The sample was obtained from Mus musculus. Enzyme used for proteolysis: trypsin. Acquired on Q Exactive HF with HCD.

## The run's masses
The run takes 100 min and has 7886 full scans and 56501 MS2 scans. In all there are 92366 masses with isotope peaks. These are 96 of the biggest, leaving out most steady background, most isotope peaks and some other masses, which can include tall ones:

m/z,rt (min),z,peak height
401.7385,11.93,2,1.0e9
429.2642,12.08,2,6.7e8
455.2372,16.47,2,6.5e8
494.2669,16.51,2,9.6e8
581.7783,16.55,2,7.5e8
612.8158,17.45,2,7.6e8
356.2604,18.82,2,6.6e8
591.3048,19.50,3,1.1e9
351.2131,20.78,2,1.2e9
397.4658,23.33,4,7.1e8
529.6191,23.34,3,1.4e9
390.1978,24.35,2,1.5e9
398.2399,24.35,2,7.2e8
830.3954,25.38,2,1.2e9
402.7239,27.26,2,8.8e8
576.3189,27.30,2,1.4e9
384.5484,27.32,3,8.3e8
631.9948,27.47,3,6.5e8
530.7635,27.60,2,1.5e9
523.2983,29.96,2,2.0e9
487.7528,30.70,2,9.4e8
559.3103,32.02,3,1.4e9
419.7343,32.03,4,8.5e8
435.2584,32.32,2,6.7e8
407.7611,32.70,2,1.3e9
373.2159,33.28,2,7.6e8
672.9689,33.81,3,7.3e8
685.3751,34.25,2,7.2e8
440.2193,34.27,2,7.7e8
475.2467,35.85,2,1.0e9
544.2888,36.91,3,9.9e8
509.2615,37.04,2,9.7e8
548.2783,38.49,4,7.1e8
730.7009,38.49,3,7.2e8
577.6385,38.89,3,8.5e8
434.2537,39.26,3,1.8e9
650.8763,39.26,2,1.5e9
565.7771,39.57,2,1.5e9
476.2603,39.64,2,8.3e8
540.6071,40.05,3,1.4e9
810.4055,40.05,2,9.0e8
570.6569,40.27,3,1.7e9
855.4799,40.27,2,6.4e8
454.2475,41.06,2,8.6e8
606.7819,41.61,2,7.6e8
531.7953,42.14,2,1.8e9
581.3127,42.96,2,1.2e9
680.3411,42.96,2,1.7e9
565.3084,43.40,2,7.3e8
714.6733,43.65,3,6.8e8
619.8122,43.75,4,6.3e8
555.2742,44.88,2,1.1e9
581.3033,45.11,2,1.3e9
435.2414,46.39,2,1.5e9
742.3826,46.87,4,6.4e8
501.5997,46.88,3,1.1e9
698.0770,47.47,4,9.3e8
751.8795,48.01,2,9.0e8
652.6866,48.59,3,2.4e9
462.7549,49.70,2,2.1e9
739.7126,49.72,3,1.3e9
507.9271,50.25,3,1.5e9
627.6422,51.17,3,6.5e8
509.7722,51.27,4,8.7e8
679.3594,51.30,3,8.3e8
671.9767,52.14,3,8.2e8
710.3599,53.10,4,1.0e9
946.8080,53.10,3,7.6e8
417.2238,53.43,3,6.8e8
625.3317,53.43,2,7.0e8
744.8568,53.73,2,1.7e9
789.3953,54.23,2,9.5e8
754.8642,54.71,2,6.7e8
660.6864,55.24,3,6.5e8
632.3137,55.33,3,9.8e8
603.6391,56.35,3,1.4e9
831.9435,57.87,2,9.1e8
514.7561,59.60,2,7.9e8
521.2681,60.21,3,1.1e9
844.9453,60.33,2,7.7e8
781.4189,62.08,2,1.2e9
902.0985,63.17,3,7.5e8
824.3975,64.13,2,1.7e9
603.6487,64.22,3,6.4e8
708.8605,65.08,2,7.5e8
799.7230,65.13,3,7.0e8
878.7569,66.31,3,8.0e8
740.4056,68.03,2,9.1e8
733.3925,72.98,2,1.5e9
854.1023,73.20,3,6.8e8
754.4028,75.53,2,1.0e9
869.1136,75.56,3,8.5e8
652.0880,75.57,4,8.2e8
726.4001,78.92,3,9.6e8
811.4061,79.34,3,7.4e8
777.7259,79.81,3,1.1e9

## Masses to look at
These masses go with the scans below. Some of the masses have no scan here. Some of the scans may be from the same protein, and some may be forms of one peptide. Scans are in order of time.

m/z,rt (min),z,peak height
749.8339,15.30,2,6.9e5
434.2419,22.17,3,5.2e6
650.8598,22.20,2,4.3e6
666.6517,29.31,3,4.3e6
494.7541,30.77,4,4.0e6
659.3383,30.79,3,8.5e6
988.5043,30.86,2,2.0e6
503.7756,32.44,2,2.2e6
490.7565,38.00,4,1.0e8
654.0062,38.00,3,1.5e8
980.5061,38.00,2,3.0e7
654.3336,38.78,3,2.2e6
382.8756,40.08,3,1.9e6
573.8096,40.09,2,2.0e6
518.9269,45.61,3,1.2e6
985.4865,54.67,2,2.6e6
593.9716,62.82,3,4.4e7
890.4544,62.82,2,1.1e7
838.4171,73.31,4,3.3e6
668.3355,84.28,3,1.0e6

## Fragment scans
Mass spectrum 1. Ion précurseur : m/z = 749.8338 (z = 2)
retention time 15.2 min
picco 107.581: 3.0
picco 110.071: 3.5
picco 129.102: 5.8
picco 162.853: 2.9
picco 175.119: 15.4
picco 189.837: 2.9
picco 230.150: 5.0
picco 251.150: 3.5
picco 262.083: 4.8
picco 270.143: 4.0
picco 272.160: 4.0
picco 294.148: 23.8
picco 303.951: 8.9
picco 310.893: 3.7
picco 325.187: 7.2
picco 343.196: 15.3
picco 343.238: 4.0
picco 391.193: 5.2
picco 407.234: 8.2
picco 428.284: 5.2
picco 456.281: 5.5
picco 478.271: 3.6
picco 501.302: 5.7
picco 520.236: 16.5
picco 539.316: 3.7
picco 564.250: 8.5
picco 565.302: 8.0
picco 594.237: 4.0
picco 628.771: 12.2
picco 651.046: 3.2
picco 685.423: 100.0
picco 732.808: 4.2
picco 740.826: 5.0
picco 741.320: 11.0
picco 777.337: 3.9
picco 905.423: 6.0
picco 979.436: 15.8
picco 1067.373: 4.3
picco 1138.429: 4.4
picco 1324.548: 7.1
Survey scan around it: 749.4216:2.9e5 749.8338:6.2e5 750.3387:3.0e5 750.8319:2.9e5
Best match: not identified

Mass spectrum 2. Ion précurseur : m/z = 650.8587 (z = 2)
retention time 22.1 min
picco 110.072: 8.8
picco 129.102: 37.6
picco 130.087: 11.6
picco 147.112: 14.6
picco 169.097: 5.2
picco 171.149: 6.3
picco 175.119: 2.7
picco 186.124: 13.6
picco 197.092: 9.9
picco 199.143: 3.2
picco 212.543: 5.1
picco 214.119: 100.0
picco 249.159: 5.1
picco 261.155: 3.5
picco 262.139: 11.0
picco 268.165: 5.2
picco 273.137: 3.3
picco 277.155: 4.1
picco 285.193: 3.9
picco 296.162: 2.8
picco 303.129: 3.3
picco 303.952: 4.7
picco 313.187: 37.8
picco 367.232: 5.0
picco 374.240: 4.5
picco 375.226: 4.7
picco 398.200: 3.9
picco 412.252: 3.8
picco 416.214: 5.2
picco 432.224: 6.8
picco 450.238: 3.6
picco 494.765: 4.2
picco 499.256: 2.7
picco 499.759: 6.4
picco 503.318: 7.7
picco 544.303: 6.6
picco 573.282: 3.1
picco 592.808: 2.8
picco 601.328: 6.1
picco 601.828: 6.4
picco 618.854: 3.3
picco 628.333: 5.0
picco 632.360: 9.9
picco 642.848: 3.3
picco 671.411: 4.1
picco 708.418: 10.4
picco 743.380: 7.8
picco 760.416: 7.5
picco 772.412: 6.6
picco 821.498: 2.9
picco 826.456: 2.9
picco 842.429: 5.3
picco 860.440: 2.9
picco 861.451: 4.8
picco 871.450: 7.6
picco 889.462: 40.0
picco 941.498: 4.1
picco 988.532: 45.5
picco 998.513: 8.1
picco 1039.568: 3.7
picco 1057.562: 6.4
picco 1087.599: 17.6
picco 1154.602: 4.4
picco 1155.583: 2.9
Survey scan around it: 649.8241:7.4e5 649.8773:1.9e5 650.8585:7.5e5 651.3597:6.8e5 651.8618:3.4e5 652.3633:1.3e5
Best match: VNVVEQEKIDK (99%)
Peak labels:
mz,ion
129.10,y1-H2O
130.09,y1-NH3
147.11,y1
171.15,internal VV-CO
186.12,a2
197.09,b2-NH3
199.14,internal VV
214.12,b2
262.14,y2
285.19,a3
296.16,b3-NH3
313.19,b3
375.23,y3
412.25,b4
494.77,y8 2+
503.32,y4
544.30,y9 2+
592.81,y10-NH3 2+
601.33,y10 2+
601.83,y10 2+ 13C
632.36,y5
760.42,y6
871.45,y7-H2O
889.46,y7
988.53,y8
1039.57,b9
1087.60,y9
1154.60,b10

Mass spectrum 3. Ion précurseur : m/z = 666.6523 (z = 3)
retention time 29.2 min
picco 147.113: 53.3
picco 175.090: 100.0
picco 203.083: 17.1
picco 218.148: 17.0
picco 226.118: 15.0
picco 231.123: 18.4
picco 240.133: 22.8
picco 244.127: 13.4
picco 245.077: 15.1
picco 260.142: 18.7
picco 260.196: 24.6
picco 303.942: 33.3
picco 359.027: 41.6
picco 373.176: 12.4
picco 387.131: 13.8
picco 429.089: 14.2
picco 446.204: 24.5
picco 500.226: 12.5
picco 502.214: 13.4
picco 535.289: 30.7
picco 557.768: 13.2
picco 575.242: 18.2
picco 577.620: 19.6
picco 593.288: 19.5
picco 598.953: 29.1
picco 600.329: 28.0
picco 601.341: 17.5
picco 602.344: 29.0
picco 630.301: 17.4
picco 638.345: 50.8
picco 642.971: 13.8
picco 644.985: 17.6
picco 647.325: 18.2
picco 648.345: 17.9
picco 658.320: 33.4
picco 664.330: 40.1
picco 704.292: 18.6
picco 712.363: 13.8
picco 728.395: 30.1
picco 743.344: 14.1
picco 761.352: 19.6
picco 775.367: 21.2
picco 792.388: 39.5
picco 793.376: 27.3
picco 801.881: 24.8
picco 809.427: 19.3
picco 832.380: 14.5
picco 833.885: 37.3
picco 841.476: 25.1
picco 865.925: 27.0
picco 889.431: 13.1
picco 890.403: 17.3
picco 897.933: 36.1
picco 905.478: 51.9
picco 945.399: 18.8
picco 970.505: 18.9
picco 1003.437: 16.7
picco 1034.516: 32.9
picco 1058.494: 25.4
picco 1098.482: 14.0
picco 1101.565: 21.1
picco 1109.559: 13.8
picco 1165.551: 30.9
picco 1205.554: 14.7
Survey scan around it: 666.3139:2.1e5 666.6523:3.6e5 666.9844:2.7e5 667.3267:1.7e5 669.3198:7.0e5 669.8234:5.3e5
Best match: AMKDEEKMELQEM(ox)QLK via the M+1 peak (90%)
Peak labels:
mz,ion
147.11,y1
175.09,a2
203.08,b2
244.13,internal KD
245.08,internal DE
260.14,internal MK
260.20,y2
446.20,b4
502.21,internal KDEE
535.29,y4
575.24,b5
598.95,y14 3+
600.33,y5-CH4SO
644.99,precursor-CH4SO 3+
647.33,y10 2+
664.33,y5
704.29,b6
728.40,y6-CH4SO
775.37,y6-NH3
792.39,y6
801.88,y13-CH4SO 2+
832.38,b7
833.89,y13 2+
841.48,y7-CH4SO
889.43,y14-NH3 2+
897.93,y14 2+
905.48,y7
945.40,b8-H2O
1034.52,y8
1101.57,y9-CH4SO
1165.55,y9
1205.55,b10

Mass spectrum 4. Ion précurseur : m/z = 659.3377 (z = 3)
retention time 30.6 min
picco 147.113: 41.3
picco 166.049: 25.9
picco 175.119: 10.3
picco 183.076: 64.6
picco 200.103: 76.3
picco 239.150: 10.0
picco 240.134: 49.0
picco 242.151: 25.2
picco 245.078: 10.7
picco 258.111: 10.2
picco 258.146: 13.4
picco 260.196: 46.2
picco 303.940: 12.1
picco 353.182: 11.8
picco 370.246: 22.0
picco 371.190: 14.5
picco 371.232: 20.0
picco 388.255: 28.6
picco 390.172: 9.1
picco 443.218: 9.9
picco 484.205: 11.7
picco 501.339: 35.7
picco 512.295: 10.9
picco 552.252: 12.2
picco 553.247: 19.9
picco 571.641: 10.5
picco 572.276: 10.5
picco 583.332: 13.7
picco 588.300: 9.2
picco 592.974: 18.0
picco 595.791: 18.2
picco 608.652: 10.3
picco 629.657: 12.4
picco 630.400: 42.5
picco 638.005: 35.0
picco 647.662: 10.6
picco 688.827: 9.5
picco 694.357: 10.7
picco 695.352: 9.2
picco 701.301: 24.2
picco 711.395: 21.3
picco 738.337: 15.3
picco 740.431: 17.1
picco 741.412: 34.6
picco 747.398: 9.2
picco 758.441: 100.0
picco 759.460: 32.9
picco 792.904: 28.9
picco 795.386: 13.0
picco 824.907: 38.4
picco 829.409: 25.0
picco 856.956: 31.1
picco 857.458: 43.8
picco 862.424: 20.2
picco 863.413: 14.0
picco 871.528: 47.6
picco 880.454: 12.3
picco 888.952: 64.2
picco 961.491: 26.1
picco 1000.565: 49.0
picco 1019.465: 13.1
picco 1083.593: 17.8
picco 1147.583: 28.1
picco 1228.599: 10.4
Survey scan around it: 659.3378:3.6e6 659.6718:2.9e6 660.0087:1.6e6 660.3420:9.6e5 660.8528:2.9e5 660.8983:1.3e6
Best match: AQKDEEKM(ox)EIQEIQLK (99%)
Peak labels:
mz,ion
147.11,y1
183.08,b2-NH3
200.10,b2
240.13,internal EK-H2O
242.15,internal IQ
245.08,internal DE
258.15,internal EK
260.20,y2
353.18,internal EIQ-H2O
370.25,y3-H2O
371.19,internal EIQ
371.23,y3-NH3
388.26,y3
443.22,b4
501.34,y4
553.25,b9 2+
592.97,y14 3+
638.01,precursor-CH4SO 3+
694.36,y11-NH3 2+
701.30,b6
738.34,b12 2+
740.43,y6-H2O
741.41,y6-NH3
758.44,y6
792.90,y13-CH4SO 2+
824.91,y13 2+
829.41,b7
856.96,y14-CH4SO 2+
857.46,y14-CH4SO 2+ 13C
871.53,y7
888.95,y14 2+
1000.57,y8

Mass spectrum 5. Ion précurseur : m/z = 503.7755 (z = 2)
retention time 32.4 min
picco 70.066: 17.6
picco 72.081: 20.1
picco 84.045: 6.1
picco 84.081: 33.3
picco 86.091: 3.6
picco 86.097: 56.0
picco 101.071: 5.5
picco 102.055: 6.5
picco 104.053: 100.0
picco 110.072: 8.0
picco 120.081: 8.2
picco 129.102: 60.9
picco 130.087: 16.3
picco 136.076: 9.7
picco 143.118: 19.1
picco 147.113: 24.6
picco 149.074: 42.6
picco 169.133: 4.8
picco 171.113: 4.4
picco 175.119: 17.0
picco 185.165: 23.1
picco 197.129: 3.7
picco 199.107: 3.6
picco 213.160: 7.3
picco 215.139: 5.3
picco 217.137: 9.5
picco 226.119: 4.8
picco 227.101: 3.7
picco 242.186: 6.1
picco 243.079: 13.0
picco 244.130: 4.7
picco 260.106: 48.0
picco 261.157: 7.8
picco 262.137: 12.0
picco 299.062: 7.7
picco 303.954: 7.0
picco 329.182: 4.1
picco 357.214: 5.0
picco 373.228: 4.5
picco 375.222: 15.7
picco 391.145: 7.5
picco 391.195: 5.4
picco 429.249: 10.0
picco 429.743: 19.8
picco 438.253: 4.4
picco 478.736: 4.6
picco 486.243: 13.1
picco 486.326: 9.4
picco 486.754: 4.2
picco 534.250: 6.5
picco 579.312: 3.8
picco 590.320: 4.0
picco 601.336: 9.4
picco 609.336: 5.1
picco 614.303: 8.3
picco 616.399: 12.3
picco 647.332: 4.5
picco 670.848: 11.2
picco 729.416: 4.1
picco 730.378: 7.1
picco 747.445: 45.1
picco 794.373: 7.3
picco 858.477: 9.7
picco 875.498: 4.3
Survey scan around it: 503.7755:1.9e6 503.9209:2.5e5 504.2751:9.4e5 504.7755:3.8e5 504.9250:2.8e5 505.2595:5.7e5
Best match: MQMLKLDK (99%)
Peak labels:
mz,ion
84.05,Imm-Q-NH3
84.08,Imm-K-NH3
86.10,Imm-L/I
101.07,Imm-Q
104.05,Imm-M
129.10,y1-H2O
130.09,y1-NH3
147.11,y1
242.19,internal LK
243.08,b2-NH3
244.13,y2-H2O
260.11,b2
262.14,y2
357.21,y3-H2O
373.23,internal MLK
375.22,y3
391.15,b3
429.25,y7-H2O 2+
429.74,y7-NH3 2+
438.25,y7 2+
616.40,y5
747.45,y6
858.48,y7-NH3
875.50,y7

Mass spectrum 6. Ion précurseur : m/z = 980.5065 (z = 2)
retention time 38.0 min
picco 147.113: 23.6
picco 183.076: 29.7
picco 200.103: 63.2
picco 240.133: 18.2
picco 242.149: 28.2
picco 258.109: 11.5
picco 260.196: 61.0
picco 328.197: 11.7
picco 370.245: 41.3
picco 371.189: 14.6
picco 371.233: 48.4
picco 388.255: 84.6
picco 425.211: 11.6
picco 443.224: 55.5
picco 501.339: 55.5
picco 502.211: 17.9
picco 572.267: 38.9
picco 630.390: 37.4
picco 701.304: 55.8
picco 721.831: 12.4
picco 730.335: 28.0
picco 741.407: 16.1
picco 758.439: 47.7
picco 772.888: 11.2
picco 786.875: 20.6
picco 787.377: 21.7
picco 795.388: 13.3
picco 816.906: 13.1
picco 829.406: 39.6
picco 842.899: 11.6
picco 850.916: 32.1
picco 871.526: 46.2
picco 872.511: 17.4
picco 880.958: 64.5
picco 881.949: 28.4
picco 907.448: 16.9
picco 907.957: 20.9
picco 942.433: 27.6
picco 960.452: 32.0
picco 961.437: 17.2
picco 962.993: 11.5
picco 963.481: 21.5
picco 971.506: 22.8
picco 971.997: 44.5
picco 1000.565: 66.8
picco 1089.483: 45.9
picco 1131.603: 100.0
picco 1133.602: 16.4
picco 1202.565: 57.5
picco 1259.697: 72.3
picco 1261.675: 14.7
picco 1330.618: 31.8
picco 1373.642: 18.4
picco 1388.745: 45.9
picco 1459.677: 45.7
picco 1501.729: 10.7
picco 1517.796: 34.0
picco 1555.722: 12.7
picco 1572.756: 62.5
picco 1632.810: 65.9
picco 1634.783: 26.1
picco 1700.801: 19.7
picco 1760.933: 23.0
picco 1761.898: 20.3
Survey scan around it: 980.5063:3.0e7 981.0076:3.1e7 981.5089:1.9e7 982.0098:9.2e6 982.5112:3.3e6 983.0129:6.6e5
Relative to scan 4, the neutral mass is about 15.99 Da lighter. Shared peaks include that scan's b7, y1, y2, y3, y4, y6, y7 and y8. Shifted by that mass, divided by the ion's charge: scan 4's b12 2+ to 730.34, y13 2+ to 816.91, y14 2+ to 880.96.
Best match: AQKDEEKMEIQEIQLK (99%)
Peak labels:
mz,ion
147.11,y1
183.08,b2-NH3
200.10,b2
242.15,internal IQ
258.11,internal QE
260.20,y2
328.20,b3
370.25,y3-H2O
371.19,internal EIQ
371.23,y3-NH3
388.26,y3
425.21,b4-H2O
443.22,b4
501.34,y4
502.21,internal KDEE
572.27,b5
630.39,y5
701.30,b6
721.83,b12-NH3 2+
730.34,b12 2+
741.41,y6-NH3
758.44,y6
786.88,b13 2+
787.38,b13 2+ 13C
816.91,y13 2+
829.41,b7
850.92,b14 2+
871.53,y7
880.96,y14 2+
907.45,b15 2+
907.96,b15 2+ 13C
942.43,b8-H2O
960.45,b8
971.51,precursor-H2O 2+
972.00,precursor-NH3 2+
1000.57,y8
1089.48,b9
1131.60,y9
1202.57,b10
1259.70,y10
1330.62,b11
1388.75,y11
1459.68,b12
1517.80,y12
1555.72,b13-NH3
1572.76,b13
1632.81,y13
1700.80,b14
1760.93,y14

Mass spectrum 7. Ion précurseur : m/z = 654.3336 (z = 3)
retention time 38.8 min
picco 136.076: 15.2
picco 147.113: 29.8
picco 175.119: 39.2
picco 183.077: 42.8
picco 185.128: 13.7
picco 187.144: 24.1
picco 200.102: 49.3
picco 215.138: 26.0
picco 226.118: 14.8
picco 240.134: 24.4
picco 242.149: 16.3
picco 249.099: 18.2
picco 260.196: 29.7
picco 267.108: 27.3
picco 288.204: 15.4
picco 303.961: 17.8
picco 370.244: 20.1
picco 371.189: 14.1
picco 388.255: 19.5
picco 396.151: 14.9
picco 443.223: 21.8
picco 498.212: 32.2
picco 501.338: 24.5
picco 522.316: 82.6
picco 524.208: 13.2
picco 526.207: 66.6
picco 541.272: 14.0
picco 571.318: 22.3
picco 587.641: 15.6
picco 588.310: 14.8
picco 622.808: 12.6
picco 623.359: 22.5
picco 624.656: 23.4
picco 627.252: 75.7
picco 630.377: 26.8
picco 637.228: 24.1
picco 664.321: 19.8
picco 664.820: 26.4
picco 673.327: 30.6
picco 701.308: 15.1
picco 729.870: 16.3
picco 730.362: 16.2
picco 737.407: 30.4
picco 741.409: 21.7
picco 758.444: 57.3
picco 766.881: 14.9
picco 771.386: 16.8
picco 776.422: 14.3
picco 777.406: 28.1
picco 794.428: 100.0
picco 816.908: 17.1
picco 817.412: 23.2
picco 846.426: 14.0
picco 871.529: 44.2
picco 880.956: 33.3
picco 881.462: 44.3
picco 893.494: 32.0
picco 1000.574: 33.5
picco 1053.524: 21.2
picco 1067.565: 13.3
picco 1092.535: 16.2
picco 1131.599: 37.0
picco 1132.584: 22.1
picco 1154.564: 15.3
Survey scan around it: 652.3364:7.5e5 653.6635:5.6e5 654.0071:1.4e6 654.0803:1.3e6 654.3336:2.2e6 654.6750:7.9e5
Best match: AQKDEEKMEIQEIQLK via the M+1 peak (85%)
Peak labels:
mz,ion
147.11,y1
183.08,b2-NH3
200.10,b2
260.20,y2
370.24,y3-H2O
371.19,internal EIQ
388.26,y3
443.22,b4
501.34,y4
587.64,y14 3+
630.38,y5
701.31,b6
741.41,y6-NH3
758.44,y6
816.91,y13 2+
817.41,y13 2+ 13C
871.53,y7
880.96,y14 2+
881.46,y14 2+ 13C
1131.60,y9

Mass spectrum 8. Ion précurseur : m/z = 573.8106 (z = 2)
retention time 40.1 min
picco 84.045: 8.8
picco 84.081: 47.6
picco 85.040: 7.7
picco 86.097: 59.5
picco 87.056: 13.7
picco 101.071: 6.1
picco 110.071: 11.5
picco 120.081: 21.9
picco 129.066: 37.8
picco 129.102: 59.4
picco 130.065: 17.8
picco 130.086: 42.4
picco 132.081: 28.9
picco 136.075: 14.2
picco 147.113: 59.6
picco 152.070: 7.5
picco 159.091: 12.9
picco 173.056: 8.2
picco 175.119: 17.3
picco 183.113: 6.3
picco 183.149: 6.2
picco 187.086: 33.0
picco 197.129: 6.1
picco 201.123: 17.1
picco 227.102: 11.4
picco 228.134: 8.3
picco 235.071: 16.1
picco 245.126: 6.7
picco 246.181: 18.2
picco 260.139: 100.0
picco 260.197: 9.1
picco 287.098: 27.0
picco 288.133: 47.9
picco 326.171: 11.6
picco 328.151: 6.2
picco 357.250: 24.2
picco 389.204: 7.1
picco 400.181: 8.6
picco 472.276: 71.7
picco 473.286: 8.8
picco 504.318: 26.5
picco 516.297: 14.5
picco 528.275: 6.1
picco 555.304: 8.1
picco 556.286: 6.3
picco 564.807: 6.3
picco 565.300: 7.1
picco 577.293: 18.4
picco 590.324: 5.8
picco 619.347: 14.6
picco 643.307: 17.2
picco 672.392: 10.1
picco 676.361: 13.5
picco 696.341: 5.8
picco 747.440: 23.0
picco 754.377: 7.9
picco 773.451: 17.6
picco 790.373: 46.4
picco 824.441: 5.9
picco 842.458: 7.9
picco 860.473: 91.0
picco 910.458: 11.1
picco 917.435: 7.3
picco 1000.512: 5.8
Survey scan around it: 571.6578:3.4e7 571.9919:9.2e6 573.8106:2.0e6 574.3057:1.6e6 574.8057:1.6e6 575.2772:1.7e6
Best match: DGNLKDFPIK (99%)
Peak labels:
mz,ion
84.08,Imm-K-NH3
86.10,Imm-L/I
87.06,Imm-N
120.08,Imm-F
129.10,y1-H2O
130.09,y1-NH3
147.11,y1
173.06,b2
260.20,y2
287.10,b3
357.25,y3
400.18,b4
504.32,y4
516.30,y9 2+
528.28,b5
564.81,precursor-H2O 2+
565.30,precursor-NH3 2+
619.35,y5
643.31,b6
747.44,y6
790.37,b7
1000.51,b9

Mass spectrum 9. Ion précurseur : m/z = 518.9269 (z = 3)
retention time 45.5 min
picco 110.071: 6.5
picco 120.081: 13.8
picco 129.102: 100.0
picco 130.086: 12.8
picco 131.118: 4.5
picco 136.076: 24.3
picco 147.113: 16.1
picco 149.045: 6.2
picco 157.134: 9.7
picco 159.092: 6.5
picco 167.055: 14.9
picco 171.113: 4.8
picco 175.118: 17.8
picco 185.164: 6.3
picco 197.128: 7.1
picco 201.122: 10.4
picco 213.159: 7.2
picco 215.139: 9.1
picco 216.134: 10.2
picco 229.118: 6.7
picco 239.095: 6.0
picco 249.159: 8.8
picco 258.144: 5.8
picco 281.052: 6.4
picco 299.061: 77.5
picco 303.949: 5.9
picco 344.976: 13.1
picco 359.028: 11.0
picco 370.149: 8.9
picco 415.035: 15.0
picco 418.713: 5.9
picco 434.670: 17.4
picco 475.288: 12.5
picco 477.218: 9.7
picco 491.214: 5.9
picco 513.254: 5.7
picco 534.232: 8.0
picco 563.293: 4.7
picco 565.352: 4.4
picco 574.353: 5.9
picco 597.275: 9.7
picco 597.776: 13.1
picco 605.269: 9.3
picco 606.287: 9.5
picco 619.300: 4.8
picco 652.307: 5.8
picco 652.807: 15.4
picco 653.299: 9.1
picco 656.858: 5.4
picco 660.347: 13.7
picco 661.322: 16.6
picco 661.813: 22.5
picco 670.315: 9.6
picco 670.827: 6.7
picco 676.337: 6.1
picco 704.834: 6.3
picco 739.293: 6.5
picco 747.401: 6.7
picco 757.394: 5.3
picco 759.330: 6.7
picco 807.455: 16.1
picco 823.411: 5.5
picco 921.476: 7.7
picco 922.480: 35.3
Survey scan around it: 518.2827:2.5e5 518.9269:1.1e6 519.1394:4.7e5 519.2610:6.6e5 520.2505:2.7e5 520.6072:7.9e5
Best match: SKQLEDELVSLQK plus a calcium ion in place of two protons (+37.947 Da), site not determined (90%)
Peak labels:
mz,ion
129.10,y1-H2O
130.09,y1-NH3
147.11,y1
216.13,b2
258.14,y2-NH3
370.15,b6 2+
434.67,b7 2+
475.29,y4
491.21,b8 2+
513.25,precursor-NH3 3+
574.35,y5
597.78,y10-NH3 2+
606.29,y10 2+
661.32,y11-H2O 2+
661.81,y11-NH3 2+
670.32,y11 2+
704.83,b12 2+
739.29,b6

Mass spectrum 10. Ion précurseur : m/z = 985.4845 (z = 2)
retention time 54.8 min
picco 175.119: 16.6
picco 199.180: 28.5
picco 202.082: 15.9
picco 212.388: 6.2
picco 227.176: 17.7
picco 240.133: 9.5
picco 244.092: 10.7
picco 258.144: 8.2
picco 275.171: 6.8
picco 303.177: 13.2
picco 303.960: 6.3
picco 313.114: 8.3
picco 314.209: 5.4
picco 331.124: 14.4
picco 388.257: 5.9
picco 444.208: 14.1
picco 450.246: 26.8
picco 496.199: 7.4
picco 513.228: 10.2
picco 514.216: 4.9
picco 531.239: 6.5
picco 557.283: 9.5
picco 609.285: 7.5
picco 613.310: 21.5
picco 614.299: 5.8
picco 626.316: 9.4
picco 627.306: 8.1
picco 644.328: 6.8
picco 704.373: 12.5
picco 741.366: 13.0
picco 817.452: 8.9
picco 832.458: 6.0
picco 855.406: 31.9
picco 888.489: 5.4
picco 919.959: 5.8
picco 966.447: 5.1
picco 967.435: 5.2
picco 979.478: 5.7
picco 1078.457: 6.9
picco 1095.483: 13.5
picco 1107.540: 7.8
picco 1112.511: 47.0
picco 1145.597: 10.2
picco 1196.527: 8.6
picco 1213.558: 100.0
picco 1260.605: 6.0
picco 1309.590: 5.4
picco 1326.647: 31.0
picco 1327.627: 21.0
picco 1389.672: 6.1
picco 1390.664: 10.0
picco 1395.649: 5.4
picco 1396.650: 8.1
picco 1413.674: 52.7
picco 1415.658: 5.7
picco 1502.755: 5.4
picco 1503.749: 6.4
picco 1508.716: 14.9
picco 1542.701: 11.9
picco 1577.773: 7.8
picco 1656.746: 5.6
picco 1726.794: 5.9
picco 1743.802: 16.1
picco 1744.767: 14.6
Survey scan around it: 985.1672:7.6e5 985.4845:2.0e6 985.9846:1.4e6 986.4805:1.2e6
Best match: ILSNESLTQENQYFQR (99%)
Peak labels:
mz,ion
175.12,y1
199.18,a2
202.08,internal SN
227.18,b2
244.09,internal NE
303.18,y2
313.11,internal SNE-H2O
314.21,b3
331.12,internal SNE
444.21,internal LSNE
450.25,y3
613.31,y4
626.32,b6-H2O
627.31,b6-NH3
644.33,b6
741.37,y5
855.41,y6
966.45,y7-H2O
967.44,y7-NH3
1095.48,y8-NH3
1112.51,y8
1196.53,y9-NH3
1213.56,y9
1326.65,y10
1395.65,y11-H2O
1396.65,y11-NH3
1413.67,y11
1542.70,y12
1656.75,y13
1743.80,y14

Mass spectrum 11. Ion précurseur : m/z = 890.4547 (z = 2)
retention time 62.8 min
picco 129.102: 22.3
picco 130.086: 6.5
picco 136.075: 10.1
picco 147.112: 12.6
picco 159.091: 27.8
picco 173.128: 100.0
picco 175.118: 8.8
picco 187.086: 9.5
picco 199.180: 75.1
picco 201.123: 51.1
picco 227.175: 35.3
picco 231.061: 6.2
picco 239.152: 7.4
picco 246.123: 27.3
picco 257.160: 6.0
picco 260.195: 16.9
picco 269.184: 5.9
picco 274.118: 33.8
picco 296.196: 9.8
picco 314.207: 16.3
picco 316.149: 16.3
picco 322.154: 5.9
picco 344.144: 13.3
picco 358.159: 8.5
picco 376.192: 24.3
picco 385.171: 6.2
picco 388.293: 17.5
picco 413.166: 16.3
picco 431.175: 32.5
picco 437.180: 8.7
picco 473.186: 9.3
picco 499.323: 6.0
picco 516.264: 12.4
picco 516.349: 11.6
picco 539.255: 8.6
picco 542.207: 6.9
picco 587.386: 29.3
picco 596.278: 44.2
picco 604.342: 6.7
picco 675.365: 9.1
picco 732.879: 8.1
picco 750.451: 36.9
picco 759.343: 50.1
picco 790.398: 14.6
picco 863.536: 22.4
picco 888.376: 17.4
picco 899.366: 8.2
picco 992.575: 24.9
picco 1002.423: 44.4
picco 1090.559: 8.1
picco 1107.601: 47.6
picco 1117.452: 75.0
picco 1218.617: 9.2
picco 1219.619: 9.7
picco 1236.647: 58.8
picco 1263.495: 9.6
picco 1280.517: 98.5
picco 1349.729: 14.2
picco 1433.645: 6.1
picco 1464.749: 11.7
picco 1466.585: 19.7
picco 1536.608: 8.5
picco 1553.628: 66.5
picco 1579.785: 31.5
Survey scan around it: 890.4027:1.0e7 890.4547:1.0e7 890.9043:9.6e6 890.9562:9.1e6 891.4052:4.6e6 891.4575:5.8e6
Best match: SIDDLEDELYAQKLK (99%)
Peak labels:
mz,ion
129.10,y1-H2O
130.09,y1-NH3
136.08,Imm-Y
147.11,y1
173.13,a2
201.12,b2
231.06,internal DD
257.16,internal QK
260.20,y2
316.15,b3
344.14,internal IDD
358.16,internal DLE
388.29,y3
413.17,b4-H2O
431.18,b4
473.19,internal DDLE
499.32,y4-NH3
516.35,y4
587.39,y5
675.37,y11 2+
732.88,y12 2+
750.45,y6
790.40,y13 2+
863.54,y7
899.37,b8-H2O
992.58,y8
1107.60,y9
1218.62,y10-H2O
1219.62,y10-NH3
1236.65,y10
1349.73,y11
1464.75,y12
1579.79,y13
Further peaks fit a co-eluting peptide: LISWYDNEYGYSNR (2+, m/z 890.40): y1 175.12, b2 227.18, b3 314.21, y3 376.19, y4 539.26, y5 596.28, y6 759.34, y7 888.38, y8 1002.42, y9 1117.45, y10 1280.52, y11 1466.59, y12 1553.63

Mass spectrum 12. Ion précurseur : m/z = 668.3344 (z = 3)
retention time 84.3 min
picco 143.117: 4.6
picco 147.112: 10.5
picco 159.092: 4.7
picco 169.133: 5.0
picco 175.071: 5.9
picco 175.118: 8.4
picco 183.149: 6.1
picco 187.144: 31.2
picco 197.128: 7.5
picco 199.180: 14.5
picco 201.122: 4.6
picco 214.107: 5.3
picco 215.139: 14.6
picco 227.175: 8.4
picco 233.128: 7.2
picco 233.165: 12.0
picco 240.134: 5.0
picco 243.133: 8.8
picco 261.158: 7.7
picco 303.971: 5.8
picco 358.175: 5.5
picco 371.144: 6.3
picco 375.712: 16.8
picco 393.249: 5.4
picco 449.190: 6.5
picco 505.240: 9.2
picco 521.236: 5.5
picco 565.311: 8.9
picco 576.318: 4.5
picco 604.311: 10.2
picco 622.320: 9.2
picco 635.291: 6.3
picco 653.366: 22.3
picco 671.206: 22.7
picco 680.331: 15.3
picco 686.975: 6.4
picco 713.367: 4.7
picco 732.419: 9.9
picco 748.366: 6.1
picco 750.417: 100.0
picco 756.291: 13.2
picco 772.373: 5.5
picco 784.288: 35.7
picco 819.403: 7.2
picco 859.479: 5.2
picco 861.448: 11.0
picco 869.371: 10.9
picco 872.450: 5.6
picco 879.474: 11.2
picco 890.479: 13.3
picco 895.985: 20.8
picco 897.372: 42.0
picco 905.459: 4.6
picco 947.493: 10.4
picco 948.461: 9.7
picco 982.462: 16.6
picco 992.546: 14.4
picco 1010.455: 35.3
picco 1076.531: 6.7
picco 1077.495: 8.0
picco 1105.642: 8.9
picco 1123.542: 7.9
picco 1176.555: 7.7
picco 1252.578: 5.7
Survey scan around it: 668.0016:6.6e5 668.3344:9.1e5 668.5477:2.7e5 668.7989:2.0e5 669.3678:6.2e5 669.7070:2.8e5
Best match: M(ox)IDDEVRILISDAYRR, carrying a sodium ion in place of a proton (+21.982 Da) at an undetermined site (25%)
Peak labels:
mz,ion
175.12,y1
197.13,b2-CH4SO
233.13,a2
449.19,b7 2+
869.37,a7
897.37,b7
982.46,a8
1010.46,b8
1123.54,b9

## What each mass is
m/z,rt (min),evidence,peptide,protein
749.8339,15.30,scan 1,not assigned,-
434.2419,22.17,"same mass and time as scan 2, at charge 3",VNVVEQEKIDK,Eno1
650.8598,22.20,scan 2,VNVVEQEKIDK,Eno1
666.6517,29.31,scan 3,AMKDEEKMELQEM(ox)QLK via the M+1 peak,Tpm2
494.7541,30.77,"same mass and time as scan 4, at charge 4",AQKDEEKM(ox)EIQEIQLK,Tpm1
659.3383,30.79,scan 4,AQKDEEKM(ox)EIQEIQLK,Tpm1
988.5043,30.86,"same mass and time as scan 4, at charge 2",AQKDEEKM(ox)EIQEIQLK,Tpm1
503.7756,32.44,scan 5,MQMLKLDK,Tpm1 (or a close relative)
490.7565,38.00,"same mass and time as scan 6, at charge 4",AQKDEEKMEIQEIQLK,Tpm1
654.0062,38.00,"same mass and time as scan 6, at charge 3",AQKDEEKMEIQEIQLK,Tpm1
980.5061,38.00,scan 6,AQKDEEKMEIQEIQLK,Tpm1
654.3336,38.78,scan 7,AQKDEEKMEIQEIQLK via the M+1 peak,Tpm1
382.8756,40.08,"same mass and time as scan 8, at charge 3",DGNLKDFPIK,Padi2
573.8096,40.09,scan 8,DGNLKDFPIK,Padi2
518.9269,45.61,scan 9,SKQLEDELVSLQK with a calcium ion in place of two protons (+37.947 Da) (unlocalised),Tpm1
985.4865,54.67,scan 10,ILSNESLTQENQYFQR,Padi2
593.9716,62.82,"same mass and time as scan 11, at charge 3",SIDDLEDELYAQKLK,Tpm1
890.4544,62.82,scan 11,SIDDLEDELYAQKLK,Tpm1
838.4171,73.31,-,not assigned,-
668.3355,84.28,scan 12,"M(ox)IDDEVRILISDAYRR, carrying a sodium ion in place of a proton (+21.982 Da) at an undetermined site (only a guess)","Afg3l2, if the peptide is right"

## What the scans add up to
- Scans 4, 5, 6, 7, 9 and 11: 4 peptides of Tropomyosin alpha-1 chain (Tpm1, P58771). These scans cover residues 8-15, 36-48, 134-149 and 252-266 of its 284 residues. 1 of the peptides could also come from a close relative.
- Scans 8 and 10: 2 peptides of Protein-arginine deiminase type-2 (Padi2, Q08642). These scans cover residues 382-391 and 539-554 of its 673 residues.